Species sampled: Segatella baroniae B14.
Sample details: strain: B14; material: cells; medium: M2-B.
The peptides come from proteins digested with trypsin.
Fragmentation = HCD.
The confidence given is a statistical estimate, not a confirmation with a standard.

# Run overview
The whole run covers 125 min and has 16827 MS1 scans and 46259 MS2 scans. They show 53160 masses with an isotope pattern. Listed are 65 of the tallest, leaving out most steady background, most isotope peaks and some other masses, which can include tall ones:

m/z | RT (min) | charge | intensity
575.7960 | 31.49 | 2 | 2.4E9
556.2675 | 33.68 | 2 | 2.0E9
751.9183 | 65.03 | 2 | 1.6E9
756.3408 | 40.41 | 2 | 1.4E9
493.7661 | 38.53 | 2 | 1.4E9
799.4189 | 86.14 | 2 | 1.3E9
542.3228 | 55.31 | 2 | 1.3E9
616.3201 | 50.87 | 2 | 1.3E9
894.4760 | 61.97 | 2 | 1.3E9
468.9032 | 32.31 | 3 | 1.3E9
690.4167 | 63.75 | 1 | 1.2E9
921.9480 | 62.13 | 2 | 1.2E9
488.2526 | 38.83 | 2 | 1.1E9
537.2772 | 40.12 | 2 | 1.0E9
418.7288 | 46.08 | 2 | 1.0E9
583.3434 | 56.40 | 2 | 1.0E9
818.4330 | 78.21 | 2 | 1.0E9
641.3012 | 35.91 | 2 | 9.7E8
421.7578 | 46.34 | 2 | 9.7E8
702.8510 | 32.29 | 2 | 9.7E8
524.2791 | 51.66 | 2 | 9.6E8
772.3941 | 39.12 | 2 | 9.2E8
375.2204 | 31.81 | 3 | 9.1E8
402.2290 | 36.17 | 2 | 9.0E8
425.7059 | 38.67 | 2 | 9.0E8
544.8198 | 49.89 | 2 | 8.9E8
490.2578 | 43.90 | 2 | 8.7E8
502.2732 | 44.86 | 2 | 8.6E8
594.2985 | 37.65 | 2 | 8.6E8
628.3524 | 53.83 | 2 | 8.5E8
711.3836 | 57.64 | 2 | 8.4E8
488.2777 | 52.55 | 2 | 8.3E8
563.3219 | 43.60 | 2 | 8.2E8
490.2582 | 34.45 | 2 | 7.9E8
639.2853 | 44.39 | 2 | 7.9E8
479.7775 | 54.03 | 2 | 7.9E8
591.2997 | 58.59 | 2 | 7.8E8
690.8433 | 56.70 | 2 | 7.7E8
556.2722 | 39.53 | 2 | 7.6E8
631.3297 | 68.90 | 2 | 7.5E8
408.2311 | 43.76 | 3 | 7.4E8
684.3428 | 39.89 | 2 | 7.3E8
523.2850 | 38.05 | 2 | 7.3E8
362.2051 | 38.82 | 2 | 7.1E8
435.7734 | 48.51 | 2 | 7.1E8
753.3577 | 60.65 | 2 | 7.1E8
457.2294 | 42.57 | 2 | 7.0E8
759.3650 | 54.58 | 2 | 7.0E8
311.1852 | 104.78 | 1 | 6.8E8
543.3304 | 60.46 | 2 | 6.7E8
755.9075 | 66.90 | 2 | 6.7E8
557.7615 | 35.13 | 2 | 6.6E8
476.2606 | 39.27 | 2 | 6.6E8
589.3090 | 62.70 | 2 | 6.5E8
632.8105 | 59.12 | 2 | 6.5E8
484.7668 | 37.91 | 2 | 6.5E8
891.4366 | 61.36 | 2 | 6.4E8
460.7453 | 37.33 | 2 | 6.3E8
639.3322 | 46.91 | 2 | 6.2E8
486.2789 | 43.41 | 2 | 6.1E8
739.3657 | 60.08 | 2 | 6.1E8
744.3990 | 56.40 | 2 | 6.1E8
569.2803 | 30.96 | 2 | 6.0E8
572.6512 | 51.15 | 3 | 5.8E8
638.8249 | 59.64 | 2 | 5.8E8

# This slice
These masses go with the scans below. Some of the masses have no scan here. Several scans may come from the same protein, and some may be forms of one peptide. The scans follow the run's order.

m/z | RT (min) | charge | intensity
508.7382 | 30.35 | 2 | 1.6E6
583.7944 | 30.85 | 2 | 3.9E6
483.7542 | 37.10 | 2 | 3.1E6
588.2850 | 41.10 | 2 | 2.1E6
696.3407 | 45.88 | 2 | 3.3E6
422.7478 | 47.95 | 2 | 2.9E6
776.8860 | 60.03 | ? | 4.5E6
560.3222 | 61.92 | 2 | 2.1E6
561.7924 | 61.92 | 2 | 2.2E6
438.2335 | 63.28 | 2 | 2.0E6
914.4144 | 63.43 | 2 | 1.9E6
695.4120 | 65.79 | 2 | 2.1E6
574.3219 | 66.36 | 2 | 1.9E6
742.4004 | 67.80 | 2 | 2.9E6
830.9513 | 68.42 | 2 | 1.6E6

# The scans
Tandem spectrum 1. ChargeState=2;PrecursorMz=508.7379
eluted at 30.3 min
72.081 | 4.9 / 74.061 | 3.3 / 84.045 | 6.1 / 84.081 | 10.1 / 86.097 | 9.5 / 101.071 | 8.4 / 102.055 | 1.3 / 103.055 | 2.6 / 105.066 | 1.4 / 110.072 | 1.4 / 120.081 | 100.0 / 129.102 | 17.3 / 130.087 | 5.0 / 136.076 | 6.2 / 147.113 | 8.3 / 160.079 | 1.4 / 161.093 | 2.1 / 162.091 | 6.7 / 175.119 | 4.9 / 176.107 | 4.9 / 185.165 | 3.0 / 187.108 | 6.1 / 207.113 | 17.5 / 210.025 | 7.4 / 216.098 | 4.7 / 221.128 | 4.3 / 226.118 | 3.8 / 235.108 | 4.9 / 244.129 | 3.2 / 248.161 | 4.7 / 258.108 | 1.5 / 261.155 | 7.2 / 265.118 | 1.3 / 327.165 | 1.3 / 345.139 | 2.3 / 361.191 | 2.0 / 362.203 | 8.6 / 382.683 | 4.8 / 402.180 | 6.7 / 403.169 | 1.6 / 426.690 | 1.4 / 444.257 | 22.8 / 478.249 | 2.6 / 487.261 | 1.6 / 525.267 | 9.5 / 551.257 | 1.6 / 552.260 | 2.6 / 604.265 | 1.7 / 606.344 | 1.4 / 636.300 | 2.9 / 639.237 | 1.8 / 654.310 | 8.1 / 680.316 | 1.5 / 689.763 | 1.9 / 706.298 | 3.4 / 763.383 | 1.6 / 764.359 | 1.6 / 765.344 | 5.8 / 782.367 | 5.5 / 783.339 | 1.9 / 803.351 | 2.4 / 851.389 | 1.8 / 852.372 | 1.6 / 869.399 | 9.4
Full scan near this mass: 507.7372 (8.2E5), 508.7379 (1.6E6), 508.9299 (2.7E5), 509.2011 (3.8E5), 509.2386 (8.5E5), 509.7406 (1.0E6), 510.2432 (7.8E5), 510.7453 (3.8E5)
Fragment assignments: 74.061 immonium T, 84.045 immonium E-H2O, 84.081 immonium K-NH3, 101.071 immonium Q, 102.055 immonium E, 120.081 immonium F, 129.102 y1-H2O, 130.087 y1-NH3, 136.076 immonium Y, 147.113 y1, 207.113 a2, 216.098 internal SQ, 235.108 b2, 244.129 y2-NH3, 258.108 internal QE, 261.155 y2, 265.118 internal YT, 345.139 internal SQE, 362.203 y3, 382.683 y6-H2O 2+, 426.690 y7-NH3 2+, 525.267 y4, 636.300 y5-H2O, 654.310 y5, 764.359 y6-H2O, 765.344 y6-NH3, 782.367 y6, 851.389 y7-H2O, 852.372 y7-NH3, 869.399 y7
Candidate: FSQEYTNK - confident
From: Putative membrane protein (PBR_2240, D8DV55, Segatella baroniae)

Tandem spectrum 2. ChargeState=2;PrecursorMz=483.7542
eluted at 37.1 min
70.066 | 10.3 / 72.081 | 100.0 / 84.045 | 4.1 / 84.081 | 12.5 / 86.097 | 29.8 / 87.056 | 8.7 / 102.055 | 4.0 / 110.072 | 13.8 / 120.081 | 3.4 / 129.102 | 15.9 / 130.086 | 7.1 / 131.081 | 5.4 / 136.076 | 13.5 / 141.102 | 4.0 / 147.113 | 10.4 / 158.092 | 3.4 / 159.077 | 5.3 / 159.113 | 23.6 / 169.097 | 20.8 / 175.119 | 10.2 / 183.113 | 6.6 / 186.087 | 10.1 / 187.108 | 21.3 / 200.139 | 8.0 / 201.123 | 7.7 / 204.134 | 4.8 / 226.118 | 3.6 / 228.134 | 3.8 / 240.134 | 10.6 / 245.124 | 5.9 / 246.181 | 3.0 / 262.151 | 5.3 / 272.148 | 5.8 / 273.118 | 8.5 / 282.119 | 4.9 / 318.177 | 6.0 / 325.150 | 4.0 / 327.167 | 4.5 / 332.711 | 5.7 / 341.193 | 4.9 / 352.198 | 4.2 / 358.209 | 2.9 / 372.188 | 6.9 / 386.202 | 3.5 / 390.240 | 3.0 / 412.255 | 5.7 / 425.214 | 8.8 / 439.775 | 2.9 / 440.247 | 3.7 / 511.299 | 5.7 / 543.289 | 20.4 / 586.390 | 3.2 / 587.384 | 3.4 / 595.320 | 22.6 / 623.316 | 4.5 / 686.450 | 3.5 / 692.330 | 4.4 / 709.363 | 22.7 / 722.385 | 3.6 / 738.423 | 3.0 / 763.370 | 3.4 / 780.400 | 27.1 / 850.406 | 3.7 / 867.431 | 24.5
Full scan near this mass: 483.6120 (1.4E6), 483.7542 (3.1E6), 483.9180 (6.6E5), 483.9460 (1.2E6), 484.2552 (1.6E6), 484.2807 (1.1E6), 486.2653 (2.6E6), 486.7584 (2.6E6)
Fragment assignments: 72.081 immonium V, 86.097 immonium L/I, 87.056 immonium N, 131.081 internal SA-CO, 136.076 immonium Y, 158.092 y1-NH3, 159.077 internal SA, 159.113 a2, 169.097 b2-H2O, 175.119 y1, 186.087 internal AN, 187.108 b2, 200.139 internal NI-CO, 228.134 internal NI, 240.134 b3-H2O, 245.124 y2-NH3, 262.151 y2, 273.118 internal SAN, 372.188 b4, 386.202 internal SANI, 425.214 y3, 595.320 y5, 692.330 y6-NH3, 709.363 y6, 763.370 y7-NH3, 780.400 y7, 850.406 y8-NH3, 867.431 y8
Candidate: VSANIGYSR - confident
From: Putative membrane protein (PBR_2240, D8DV55, Segatella baroniae)

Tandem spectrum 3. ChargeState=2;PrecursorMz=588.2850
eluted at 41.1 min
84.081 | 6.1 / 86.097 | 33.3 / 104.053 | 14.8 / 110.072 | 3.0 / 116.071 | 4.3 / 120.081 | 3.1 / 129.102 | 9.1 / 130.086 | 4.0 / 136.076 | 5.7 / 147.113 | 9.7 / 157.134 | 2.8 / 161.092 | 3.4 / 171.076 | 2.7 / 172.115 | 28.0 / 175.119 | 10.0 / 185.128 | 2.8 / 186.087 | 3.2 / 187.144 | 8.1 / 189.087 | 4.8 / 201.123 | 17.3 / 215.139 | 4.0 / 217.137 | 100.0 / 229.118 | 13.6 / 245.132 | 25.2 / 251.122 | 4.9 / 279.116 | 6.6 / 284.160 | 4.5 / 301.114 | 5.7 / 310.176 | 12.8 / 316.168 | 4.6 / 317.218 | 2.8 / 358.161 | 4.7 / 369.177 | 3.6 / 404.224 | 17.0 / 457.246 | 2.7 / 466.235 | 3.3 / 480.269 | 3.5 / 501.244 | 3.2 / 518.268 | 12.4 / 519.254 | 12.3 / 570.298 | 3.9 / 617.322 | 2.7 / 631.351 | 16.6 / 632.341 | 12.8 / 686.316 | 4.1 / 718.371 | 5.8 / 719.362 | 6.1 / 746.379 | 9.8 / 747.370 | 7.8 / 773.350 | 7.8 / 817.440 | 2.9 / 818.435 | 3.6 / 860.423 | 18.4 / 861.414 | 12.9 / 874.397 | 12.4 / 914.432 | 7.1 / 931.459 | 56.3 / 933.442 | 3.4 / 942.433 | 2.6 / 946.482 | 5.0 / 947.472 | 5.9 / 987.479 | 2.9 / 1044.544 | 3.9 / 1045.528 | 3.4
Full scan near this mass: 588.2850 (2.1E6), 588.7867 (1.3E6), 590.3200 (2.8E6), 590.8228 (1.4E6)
Fragment assignments: 84.081 immonium K-NH3, 86.097 immonium L/I, 104.053 immonium M, 129.102 y1-H2O, 130.086 y1-NH3, 136.076 immonium Y, 147.113 y1, 161.092 a2, 171.076 b2-H2O, 189.087 b2, 284.160 b3-H2O, 466.235 y4, 686.316 y6, 773.350 y7, 874.397 y8, 987.479 y9
Candidate: STITSGYTMSK - confident
From: Putative membrane protein (PBR_2240, D8DV55, Segatella baroniae)
Another precursor seems to contribute: MIANDLNGTAR (2+), giving 175.119 y1, 245.132 b2, 316.168 b3, 404.224 y4, 518.268 y5, 631.351 y6, 746.379 y7, 860.423 y8, 931.459 y9, 1044.544 y10

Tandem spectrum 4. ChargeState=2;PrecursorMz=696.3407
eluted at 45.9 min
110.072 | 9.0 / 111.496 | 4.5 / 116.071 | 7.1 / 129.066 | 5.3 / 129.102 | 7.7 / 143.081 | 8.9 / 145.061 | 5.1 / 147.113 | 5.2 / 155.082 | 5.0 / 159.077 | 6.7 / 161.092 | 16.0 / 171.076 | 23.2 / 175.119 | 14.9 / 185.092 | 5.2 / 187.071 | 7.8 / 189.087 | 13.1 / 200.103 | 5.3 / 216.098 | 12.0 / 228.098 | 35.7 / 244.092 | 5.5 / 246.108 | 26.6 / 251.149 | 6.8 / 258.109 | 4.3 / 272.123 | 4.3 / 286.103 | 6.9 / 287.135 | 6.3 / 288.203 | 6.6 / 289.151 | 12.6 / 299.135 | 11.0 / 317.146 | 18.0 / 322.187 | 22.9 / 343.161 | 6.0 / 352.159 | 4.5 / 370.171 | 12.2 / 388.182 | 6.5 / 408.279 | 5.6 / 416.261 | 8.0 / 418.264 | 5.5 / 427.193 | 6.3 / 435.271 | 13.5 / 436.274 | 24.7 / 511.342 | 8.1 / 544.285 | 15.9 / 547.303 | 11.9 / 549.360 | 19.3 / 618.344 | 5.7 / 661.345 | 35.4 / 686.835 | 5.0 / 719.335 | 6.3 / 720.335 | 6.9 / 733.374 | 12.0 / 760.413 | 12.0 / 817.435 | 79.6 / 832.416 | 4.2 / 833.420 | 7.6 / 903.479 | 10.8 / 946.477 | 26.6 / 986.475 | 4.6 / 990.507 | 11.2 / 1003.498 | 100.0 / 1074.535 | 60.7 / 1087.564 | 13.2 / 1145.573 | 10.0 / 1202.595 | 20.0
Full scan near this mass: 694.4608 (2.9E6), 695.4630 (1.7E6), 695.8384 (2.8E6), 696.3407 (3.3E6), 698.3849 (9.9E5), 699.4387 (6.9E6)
Fragment assignments: 129.066 internal GA, 143.081 internal AA, 145.061 internal SG, 159.077 internal GE-CO, 161.092 a2, 171.076 b2-H2O, 175.119 y1, 187.071 internal GE, 189.087 b2, 200.103 internal GAA, 216.098 internal SGA, 228.098 b3-H2O, 244.092 internal GEG, 246.108 b3, 258.109 internal AGE, 287.135 internal SGAA, 288.203 y2, 289.151 a4, 299.135 b4-H2O, 317.146 b4, 343.161 internal GEGV, 370.171 b5-H2O, 388.182 b5, 416.261 y3, 427.193 b6-H2O, 547.303 y4, 661.345 y5, 686.835 precursor-H2O 2+, 760.413 y6, 817.435 y7, 946.477 y8, 986.475 y9-NH3, 1003.498 y9, 1074.535 y10, 1145.573 y11, 1202.595 y12
Candidate: TSGAAGEGVNMQLR via the M+1 peak - confident
From: Putative membrane protein (PBR_2240, D8DV55, Segatella baroniae)

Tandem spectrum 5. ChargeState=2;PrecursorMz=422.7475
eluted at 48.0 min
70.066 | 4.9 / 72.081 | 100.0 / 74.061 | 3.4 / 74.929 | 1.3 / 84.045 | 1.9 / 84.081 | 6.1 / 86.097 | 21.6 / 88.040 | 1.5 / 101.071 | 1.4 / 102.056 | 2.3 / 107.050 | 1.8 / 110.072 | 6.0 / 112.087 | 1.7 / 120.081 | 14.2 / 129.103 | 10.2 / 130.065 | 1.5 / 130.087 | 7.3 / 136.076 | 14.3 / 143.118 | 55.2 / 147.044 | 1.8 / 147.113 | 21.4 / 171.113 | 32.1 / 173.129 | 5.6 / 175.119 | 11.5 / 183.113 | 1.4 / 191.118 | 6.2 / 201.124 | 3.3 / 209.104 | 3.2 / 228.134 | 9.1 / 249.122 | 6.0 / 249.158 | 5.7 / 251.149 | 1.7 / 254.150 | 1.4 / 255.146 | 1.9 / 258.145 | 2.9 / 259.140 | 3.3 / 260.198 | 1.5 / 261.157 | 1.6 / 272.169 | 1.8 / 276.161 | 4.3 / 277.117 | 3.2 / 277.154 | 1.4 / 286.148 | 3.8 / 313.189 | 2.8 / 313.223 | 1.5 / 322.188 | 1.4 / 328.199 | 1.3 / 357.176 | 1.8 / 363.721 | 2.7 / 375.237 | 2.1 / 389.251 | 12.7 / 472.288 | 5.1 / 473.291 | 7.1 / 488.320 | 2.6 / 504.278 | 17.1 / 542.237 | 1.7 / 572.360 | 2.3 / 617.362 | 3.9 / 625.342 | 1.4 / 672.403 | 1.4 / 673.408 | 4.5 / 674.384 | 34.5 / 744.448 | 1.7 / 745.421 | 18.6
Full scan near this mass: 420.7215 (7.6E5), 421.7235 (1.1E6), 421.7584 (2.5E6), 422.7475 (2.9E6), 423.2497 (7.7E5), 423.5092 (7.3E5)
Fragment assignments: 72.081 immonium V, 74.061 immonium T, 86.097 immonium L/I, 88.040 immonium D, 112.087 immonium R-NH3, 143.118 a2, 171.113 b2, 175.119 y1, 228.134 b3, 259.140 y2-NH3, 357.176 internal AGLD, 389.251 y3, 504.278 y4, 617.362 y5, 674.384 y6, 745.421 y7
Candidate: VAGLDITR - confident
From: Putative membrane protein (PBR_2240, D8DV55, Segatella baroniae)

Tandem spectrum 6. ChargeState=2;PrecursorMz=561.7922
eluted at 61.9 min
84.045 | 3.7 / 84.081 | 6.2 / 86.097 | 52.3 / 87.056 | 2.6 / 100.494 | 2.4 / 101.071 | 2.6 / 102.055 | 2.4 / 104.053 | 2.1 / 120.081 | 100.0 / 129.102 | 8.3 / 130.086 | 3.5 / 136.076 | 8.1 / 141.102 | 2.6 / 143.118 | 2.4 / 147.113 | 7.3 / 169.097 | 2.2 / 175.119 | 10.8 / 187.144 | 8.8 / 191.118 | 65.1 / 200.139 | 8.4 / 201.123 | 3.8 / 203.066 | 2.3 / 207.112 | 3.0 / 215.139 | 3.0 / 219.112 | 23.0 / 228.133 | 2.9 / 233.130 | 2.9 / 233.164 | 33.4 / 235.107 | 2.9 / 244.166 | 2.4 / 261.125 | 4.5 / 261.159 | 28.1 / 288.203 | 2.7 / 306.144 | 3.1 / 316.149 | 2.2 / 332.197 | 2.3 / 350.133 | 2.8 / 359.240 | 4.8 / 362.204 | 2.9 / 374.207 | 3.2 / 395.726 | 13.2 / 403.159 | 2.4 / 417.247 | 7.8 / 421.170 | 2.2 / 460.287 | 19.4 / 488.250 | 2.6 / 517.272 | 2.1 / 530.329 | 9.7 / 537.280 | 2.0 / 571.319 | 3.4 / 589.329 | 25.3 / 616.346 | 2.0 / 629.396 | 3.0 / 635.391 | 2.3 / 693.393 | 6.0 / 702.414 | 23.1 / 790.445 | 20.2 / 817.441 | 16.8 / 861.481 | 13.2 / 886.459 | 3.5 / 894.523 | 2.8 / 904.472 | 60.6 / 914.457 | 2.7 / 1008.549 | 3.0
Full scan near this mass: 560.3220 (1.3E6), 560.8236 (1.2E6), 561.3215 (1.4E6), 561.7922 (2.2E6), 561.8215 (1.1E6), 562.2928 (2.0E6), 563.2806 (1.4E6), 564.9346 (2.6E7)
Fragment assignments: 84.045 immonium E-H2O, 86.097 immonium L/I, 102.055 immonium E, 120.081 immonium F, 175.119 y1, 191.118 a2, 203.066 internal SD, 207.112 internal FS-CO, 219.112 b2, 235.107 internal FS, 288.203 y2, 306.144 b3, 316.149 internal SDL, 350.133 internal FSD, 359.240 y3, 403.159 b4-H2O, 421.170 b4, 460.287 y4, 517.272 y9-H2O 2+, 571.319 y5-H2O, 589.329 y5, 702.414 y6, 817.441 y7, 886.459 y8-H2O, 904.472 y8
Candidate: AFSDLETALR - confident
From: Putative membrane protein (PBR_2240, D8DV55, Segatella baroniae)
Another precursor seems to contribute: IFAPYINGVK (2+), giving 147.113 y1, 261.159 b2, 332.197 b3, 417.247 y4, 530.329 y5, 693.393 y6, 790.445 y7, 861.481 y8, 1008.549 y9

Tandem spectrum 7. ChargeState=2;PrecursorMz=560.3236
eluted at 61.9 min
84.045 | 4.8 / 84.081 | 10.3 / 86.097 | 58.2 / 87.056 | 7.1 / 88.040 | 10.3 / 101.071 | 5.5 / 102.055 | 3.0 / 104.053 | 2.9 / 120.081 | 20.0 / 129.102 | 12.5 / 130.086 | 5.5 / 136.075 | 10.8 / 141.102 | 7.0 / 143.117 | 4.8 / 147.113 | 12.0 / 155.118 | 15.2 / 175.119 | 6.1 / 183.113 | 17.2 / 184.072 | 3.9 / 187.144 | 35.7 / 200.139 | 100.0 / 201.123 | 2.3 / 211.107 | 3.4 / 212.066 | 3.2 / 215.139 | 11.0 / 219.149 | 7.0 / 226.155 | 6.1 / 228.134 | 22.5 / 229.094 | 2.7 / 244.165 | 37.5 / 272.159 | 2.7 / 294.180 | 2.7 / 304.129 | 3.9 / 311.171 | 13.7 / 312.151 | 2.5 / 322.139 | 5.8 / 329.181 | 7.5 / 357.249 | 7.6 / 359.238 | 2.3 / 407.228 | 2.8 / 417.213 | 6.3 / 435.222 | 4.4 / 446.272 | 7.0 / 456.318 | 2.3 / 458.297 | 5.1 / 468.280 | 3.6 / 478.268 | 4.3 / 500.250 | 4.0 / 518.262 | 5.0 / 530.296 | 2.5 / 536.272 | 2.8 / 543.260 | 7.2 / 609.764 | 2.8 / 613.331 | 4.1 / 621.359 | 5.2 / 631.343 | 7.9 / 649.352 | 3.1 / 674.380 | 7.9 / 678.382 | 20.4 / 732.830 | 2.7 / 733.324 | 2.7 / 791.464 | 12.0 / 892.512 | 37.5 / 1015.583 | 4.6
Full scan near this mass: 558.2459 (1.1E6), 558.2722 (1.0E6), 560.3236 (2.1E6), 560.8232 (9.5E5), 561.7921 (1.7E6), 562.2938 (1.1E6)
Fragment assignments: 84.081 immonium K-NH3, 86.097 immonium L/I, 87.056 a1, 129.102 y1-H2O, 130.086 y1-NH3, 136.075 immonium Y, 147.113 y1, 187.144 internal IT-CO, 200.139 a2, 211.107 b2-NH3, 215.139 internal IT, 226.155 y2-H2O, 228.134 b2, 244.165 y2, 272.159 internal TLG, 304.129 internal GYT-H2O, 311.171 b3-H2O, 312.151 b3-NH3, 322.139 internal GYT, 329.181 b3, 357.249 y3, 435.222 internal TLGY, 458.297 y4, 621.359 y5, 678.382 y6, 791.464 y7, 892.512 y8
Candidate: NITLGYTLPK - confident
From: Putative membrane protein (PBR_2240, D8DV55, Segatella baroniae)

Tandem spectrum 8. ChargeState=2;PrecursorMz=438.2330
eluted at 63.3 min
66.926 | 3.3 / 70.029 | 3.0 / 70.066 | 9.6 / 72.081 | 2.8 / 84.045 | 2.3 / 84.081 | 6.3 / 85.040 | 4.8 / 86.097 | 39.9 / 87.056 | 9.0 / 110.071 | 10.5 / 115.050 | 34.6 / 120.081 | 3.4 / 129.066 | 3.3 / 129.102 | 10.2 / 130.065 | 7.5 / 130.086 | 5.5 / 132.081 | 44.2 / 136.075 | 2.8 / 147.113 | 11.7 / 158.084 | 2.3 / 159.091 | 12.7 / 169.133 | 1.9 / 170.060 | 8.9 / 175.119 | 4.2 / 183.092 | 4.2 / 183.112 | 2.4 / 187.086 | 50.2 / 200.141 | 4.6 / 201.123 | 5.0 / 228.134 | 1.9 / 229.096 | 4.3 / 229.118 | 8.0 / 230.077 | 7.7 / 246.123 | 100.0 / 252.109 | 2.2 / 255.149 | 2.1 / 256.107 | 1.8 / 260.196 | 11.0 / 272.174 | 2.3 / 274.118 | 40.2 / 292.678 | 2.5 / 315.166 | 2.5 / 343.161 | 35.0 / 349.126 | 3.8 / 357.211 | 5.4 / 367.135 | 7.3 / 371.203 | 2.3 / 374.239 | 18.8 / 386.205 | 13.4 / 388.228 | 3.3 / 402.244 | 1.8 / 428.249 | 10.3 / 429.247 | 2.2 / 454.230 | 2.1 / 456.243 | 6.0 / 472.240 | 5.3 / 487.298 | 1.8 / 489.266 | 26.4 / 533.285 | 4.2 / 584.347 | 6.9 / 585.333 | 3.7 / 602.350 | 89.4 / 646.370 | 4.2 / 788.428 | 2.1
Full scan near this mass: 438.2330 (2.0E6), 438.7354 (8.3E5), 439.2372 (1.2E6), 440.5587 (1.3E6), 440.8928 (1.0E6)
Fragment assignments: 84.081 immonium K-NH3, 86.097 immonium L/I, 87.056 immonium N, 129.102 y1-H2O, 130.086 y1-NH3, 147.113 y1, 159.091 immonium W, 200.141 internal NL-CO, 201.123 internal LD-CO, 228.134 internal NL, 229.118 internal LD, 230.077 internal DN, 246.123 a2, 256.107 b2-H2O, 260.196 y2, 274.118 b2, 343.161 internal LDN, 357.211 y3-NH3, 374.239 y3, 386.205 y6-NH3 2+, 456.243 internal LDNL, 472.240 y4-NH3, 489.266 y4, 602.350 y5, 788.428 y6
Candidate: SWLDNLK - confident
From: Putative membrane protein (PBR_2240, D8DV55, Segatella baroniae)

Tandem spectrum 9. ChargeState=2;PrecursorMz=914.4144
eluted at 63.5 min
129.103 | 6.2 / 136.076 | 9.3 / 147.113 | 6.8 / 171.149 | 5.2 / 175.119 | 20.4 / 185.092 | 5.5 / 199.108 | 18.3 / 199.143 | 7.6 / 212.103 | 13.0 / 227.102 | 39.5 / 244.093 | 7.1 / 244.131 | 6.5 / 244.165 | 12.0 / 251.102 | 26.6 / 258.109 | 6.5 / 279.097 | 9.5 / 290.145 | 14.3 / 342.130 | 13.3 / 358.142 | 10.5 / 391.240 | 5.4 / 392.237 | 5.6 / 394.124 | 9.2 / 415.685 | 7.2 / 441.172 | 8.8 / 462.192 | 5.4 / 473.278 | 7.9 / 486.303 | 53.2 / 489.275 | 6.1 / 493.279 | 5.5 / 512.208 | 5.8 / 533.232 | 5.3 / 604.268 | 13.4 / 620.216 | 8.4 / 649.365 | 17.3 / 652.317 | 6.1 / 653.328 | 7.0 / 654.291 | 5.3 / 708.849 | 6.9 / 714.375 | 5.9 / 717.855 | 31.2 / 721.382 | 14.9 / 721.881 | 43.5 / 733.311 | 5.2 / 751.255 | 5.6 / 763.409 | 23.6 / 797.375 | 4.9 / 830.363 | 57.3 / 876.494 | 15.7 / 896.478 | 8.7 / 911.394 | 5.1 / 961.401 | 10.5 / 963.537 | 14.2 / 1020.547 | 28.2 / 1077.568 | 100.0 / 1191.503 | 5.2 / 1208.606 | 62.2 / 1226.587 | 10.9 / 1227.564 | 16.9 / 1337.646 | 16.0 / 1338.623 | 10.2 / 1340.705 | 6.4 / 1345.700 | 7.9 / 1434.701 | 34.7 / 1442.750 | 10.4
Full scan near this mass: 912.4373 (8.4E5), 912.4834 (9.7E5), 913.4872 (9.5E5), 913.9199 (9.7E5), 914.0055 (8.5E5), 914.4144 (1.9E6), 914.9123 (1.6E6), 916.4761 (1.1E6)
Fragment assignments: 136.076 immonium Y, 175.119 y1, 199.108 internal PE-CO, 227.102 internal PE, 251.102 a2, 279.097 b2, 342.130 internal DPE, 358.142 internal PEM, 394.124 b3, 486.303 y4, 620.216 b5, 649.365 y5, 708.849 y13-H2O 2+, 717.855 y13 2+, 751.255 b6, 763.409 y6, 876.494 y7, 1020.547 y9, 1077.568 y10, 1208.606 y11, 1337.646 y12, 1434.701 y13
Candidate: DYDPEMGGSLNYPLTR - confident
From: Putative membrane protein (PBR_2240, D8DV55, Segatella baroniae)

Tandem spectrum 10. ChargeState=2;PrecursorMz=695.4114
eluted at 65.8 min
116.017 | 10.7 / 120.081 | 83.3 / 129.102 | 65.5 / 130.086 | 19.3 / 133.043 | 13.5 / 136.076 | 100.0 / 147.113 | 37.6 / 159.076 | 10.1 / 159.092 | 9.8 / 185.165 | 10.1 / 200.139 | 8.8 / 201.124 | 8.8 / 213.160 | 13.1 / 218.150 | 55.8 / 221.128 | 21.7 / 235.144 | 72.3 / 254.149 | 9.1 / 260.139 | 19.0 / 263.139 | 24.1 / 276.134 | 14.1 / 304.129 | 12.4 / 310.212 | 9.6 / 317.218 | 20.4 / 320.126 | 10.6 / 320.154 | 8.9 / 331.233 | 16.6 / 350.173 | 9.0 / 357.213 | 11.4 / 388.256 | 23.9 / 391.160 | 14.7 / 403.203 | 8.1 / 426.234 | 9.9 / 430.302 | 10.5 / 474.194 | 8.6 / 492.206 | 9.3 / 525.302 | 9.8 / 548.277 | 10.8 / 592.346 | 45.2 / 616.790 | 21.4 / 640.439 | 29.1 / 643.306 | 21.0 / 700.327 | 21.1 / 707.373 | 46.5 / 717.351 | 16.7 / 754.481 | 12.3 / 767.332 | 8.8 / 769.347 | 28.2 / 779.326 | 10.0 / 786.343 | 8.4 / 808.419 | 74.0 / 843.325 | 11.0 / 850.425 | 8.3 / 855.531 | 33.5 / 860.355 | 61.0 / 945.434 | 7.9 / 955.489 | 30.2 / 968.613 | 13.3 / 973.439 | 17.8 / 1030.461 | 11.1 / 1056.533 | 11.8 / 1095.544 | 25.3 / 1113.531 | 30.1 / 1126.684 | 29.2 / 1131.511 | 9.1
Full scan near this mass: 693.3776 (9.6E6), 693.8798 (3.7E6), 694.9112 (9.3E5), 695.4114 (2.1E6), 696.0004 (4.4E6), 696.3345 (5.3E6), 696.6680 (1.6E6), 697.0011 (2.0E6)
Fragment assignments: 129.102 y1-H2O, 130.086 y1-NH3, 136.076 immonium Y, 147.113 y1, 200.139 y2-H2O, 201.124 y2-NH3, 218.150 y2, 235.144 a2, 263.139 b2, 310.212 internal PLV, 331.233 y3, 426.234 internal ITNP, 430.302 y4, 640.439 y6, 754.481 y7, 855.531 y8, 968.613 y9, 1126.684 y11
Candidate: VYGTITNPLVIAK via the M+1 peak - confident
From: Putative membrane protein (PBR_2240, D8DV55, Segatella baroniae)

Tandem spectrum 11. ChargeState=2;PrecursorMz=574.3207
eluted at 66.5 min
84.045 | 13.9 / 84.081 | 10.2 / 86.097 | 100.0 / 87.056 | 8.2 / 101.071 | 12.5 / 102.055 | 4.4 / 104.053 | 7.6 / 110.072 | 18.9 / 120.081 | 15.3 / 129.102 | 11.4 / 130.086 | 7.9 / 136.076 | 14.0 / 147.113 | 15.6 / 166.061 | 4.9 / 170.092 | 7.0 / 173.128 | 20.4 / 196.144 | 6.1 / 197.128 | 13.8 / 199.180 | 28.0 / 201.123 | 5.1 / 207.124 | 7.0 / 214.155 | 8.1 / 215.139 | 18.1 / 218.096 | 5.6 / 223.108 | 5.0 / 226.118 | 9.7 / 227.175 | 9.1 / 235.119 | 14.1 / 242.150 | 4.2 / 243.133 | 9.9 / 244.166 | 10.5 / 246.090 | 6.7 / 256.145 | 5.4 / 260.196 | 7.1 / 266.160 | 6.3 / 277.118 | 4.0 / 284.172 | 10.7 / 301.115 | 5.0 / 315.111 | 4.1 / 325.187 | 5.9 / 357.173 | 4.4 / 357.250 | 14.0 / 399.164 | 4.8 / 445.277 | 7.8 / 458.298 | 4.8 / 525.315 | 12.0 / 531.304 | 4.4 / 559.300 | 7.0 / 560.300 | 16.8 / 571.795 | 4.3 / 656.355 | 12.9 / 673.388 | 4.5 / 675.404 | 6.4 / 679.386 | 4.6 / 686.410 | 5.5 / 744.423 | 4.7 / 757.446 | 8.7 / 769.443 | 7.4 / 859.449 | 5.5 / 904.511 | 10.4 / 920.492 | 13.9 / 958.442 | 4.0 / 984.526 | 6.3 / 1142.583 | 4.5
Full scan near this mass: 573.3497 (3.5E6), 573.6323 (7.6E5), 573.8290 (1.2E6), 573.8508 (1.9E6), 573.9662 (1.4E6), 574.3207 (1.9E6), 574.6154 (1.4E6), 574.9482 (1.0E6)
Compared with scan 7, this peptide measures about 27.99 Da heavier. The peaks in common include scan 7's y1, y2, y3 and y4.
Fragment assignments: 84.081 immonium K-NH3, 86.097 immonium L/I, 87.056 immonium N, 129.102 y1-H2O, 130.086 y1-NH3, 136.076 immonium Y, 147.113 y1, 244.166 y2, 357.250 y3, 458.298 y4
Candidate: [+27.9949]-NITLGYTLPK - leaning; else NIT[+27.9949]LGYTLPK - doubtful
The site of the modification is ambiguous.
From: Putative membrane protein (PBR_2240, D8DV55, Segatella baroniae), if the peptide is right

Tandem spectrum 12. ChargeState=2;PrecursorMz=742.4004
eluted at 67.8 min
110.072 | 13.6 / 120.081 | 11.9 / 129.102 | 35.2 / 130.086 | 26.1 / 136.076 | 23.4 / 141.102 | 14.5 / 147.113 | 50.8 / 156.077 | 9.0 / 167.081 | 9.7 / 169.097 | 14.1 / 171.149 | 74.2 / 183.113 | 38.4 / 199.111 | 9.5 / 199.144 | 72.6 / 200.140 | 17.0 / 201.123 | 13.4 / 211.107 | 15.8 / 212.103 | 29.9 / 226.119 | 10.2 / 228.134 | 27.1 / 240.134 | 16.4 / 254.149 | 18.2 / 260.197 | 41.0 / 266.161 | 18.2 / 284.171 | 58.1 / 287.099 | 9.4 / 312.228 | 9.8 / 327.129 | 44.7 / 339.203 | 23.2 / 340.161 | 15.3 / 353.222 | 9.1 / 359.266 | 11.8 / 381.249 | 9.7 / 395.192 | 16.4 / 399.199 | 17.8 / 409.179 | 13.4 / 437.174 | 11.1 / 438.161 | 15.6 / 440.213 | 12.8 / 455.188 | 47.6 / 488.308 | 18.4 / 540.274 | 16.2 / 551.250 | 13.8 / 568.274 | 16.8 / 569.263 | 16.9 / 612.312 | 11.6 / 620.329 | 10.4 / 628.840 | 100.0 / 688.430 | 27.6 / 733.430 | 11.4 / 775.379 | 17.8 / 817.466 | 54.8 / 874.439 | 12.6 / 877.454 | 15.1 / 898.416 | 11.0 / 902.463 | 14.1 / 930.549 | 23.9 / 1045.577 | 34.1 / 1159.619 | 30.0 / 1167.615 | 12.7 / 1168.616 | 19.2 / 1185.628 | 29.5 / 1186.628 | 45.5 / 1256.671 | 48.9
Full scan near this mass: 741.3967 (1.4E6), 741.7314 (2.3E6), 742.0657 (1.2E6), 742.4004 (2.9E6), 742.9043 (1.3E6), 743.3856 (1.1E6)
Fragment assignments: 129.102 y1-H2O, 130.086 y1-NH3, 147.113 y1, 200.140 a2, 211.107 b2-NH3, 228.134 b2, 260.197 y2, 327.129 internal PND, 359.266 y3, 440.213 internal PNDI, 488.308 y4, 620.329 y11-NH3 2+, 628.840 y11 2+, 688.430 y6, 817.466 y7, 930.549 y8, 1045.577 y9, 1159.619 y10, 1256.671 y11
Candidate: LNPNDIESIEVLK - confident
From: Putative membrane protein (PBR_2240, D8DV55, Segatella baroniae)

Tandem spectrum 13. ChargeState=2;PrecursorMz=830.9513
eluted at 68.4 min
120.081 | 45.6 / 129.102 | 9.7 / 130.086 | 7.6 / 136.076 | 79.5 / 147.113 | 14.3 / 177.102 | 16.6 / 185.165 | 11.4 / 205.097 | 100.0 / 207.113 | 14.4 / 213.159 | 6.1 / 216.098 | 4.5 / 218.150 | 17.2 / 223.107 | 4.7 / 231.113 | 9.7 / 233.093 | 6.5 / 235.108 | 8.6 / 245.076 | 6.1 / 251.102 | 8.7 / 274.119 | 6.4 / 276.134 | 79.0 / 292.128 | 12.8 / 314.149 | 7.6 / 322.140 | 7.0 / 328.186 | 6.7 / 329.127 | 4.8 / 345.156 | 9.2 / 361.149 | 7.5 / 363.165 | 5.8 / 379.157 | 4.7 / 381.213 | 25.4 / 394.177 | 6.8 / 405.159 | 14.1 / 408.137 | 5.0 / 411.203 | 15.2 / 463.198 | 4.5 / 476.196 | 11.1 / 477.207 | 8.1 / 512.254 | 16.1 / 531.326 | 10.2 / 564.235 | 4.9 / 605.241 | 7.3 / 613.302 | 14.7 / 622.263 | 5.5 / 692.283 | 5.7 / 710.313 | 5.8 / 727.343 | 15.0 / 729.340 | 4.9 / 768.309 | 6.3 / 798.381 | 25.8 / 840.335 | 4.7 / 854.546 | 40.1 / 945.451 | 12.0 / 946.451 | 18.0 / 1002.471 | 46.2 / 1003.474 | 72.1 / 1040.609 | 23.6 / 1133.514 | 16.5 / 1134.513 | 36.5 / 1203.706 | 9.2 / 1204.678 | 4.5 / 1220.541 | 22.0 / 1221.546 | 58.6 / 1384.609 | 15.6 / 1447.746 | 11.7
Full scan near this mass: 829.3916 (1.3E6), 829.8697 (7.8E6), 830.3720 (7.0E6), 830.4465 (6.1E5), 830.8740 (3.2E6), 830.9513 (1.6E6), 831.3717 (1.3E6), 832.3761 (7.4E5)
Fragment assignments: 136.076 immonium Y, 185.165 a2, 213.159 b2, 328.186 b3, 531.326 y5, 854.546 y8, 1040.609 y10, 1447.746 y13
Candidate: IVDEYGEPLIGVTVR via the M+1 peak - tentative
From: Putative membrane protein (PBR_2240, D8DV55, Segatella baroniae), if the peptide is right

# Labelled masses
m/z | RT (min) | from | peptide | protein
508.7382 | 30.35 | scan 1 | FSQEYTNK | Putative membrane protein (D8DV55)
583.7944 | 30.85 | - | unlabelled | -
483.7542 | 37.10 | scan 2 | VSANIGYSR | Putative membrane protein (D8DV55)
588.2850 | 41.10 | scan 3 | STITSGYTMSK | Putative membrane protein (D8DV55)
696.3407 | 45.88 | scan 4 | TSGAAGEGVNMQLR via the M+1 peak | Putative membrane protein (D8DV55)
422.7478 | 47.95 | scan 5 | VAGLDITR | Putative membrane protein (D8DV55)
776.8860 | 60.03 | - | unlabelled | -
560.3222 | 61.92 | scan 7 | NITLGYTLPK | Putative membrane protein (D8DV55)
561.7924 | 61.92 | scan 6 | AFSDLETALR | Putative membrane protein (D8DV55)
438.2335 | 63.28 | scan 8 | SWLDNLK | Putative membrane protein (D8DV55)
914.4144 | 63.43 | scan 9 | DYDPEMGGSLNYPLTR | Putative membrane protein (D8DV55)
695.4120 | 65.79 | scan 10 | VYGTITNPLVIAK via the M+1 peak | Putative membrane protein (D8DV55)
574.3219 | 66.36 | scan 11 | [+27.9949]-NITLGYTLPK (uncertain) | Putative membrane protein (D8DV55), if the peptide is right
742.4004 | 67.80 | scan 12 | LNPNDIESIEVLK | Putative membrane protein (D8DV55)
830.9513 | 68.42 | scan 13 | IVDEYGEPLIGVTVR via the M+1 peak (uncertain) | Putative membrane protein (D8DV55), if the peptide is right

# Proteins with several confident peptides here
- Scans 1, 2, 3, 4, 5, 6, 7, 8, 9, 10 and 12: 11 peptides of Putative membrane protein (PBR_2240, D8DV55, Segatella baroniae). These scans cover residues 140-161, 186-198, 373-382, 446-454, 551-561, 620-626, 665-672, 965-974, 987-999 and 1005-1020 of its 1030 residues. Scans 11 and 13 may belong here too.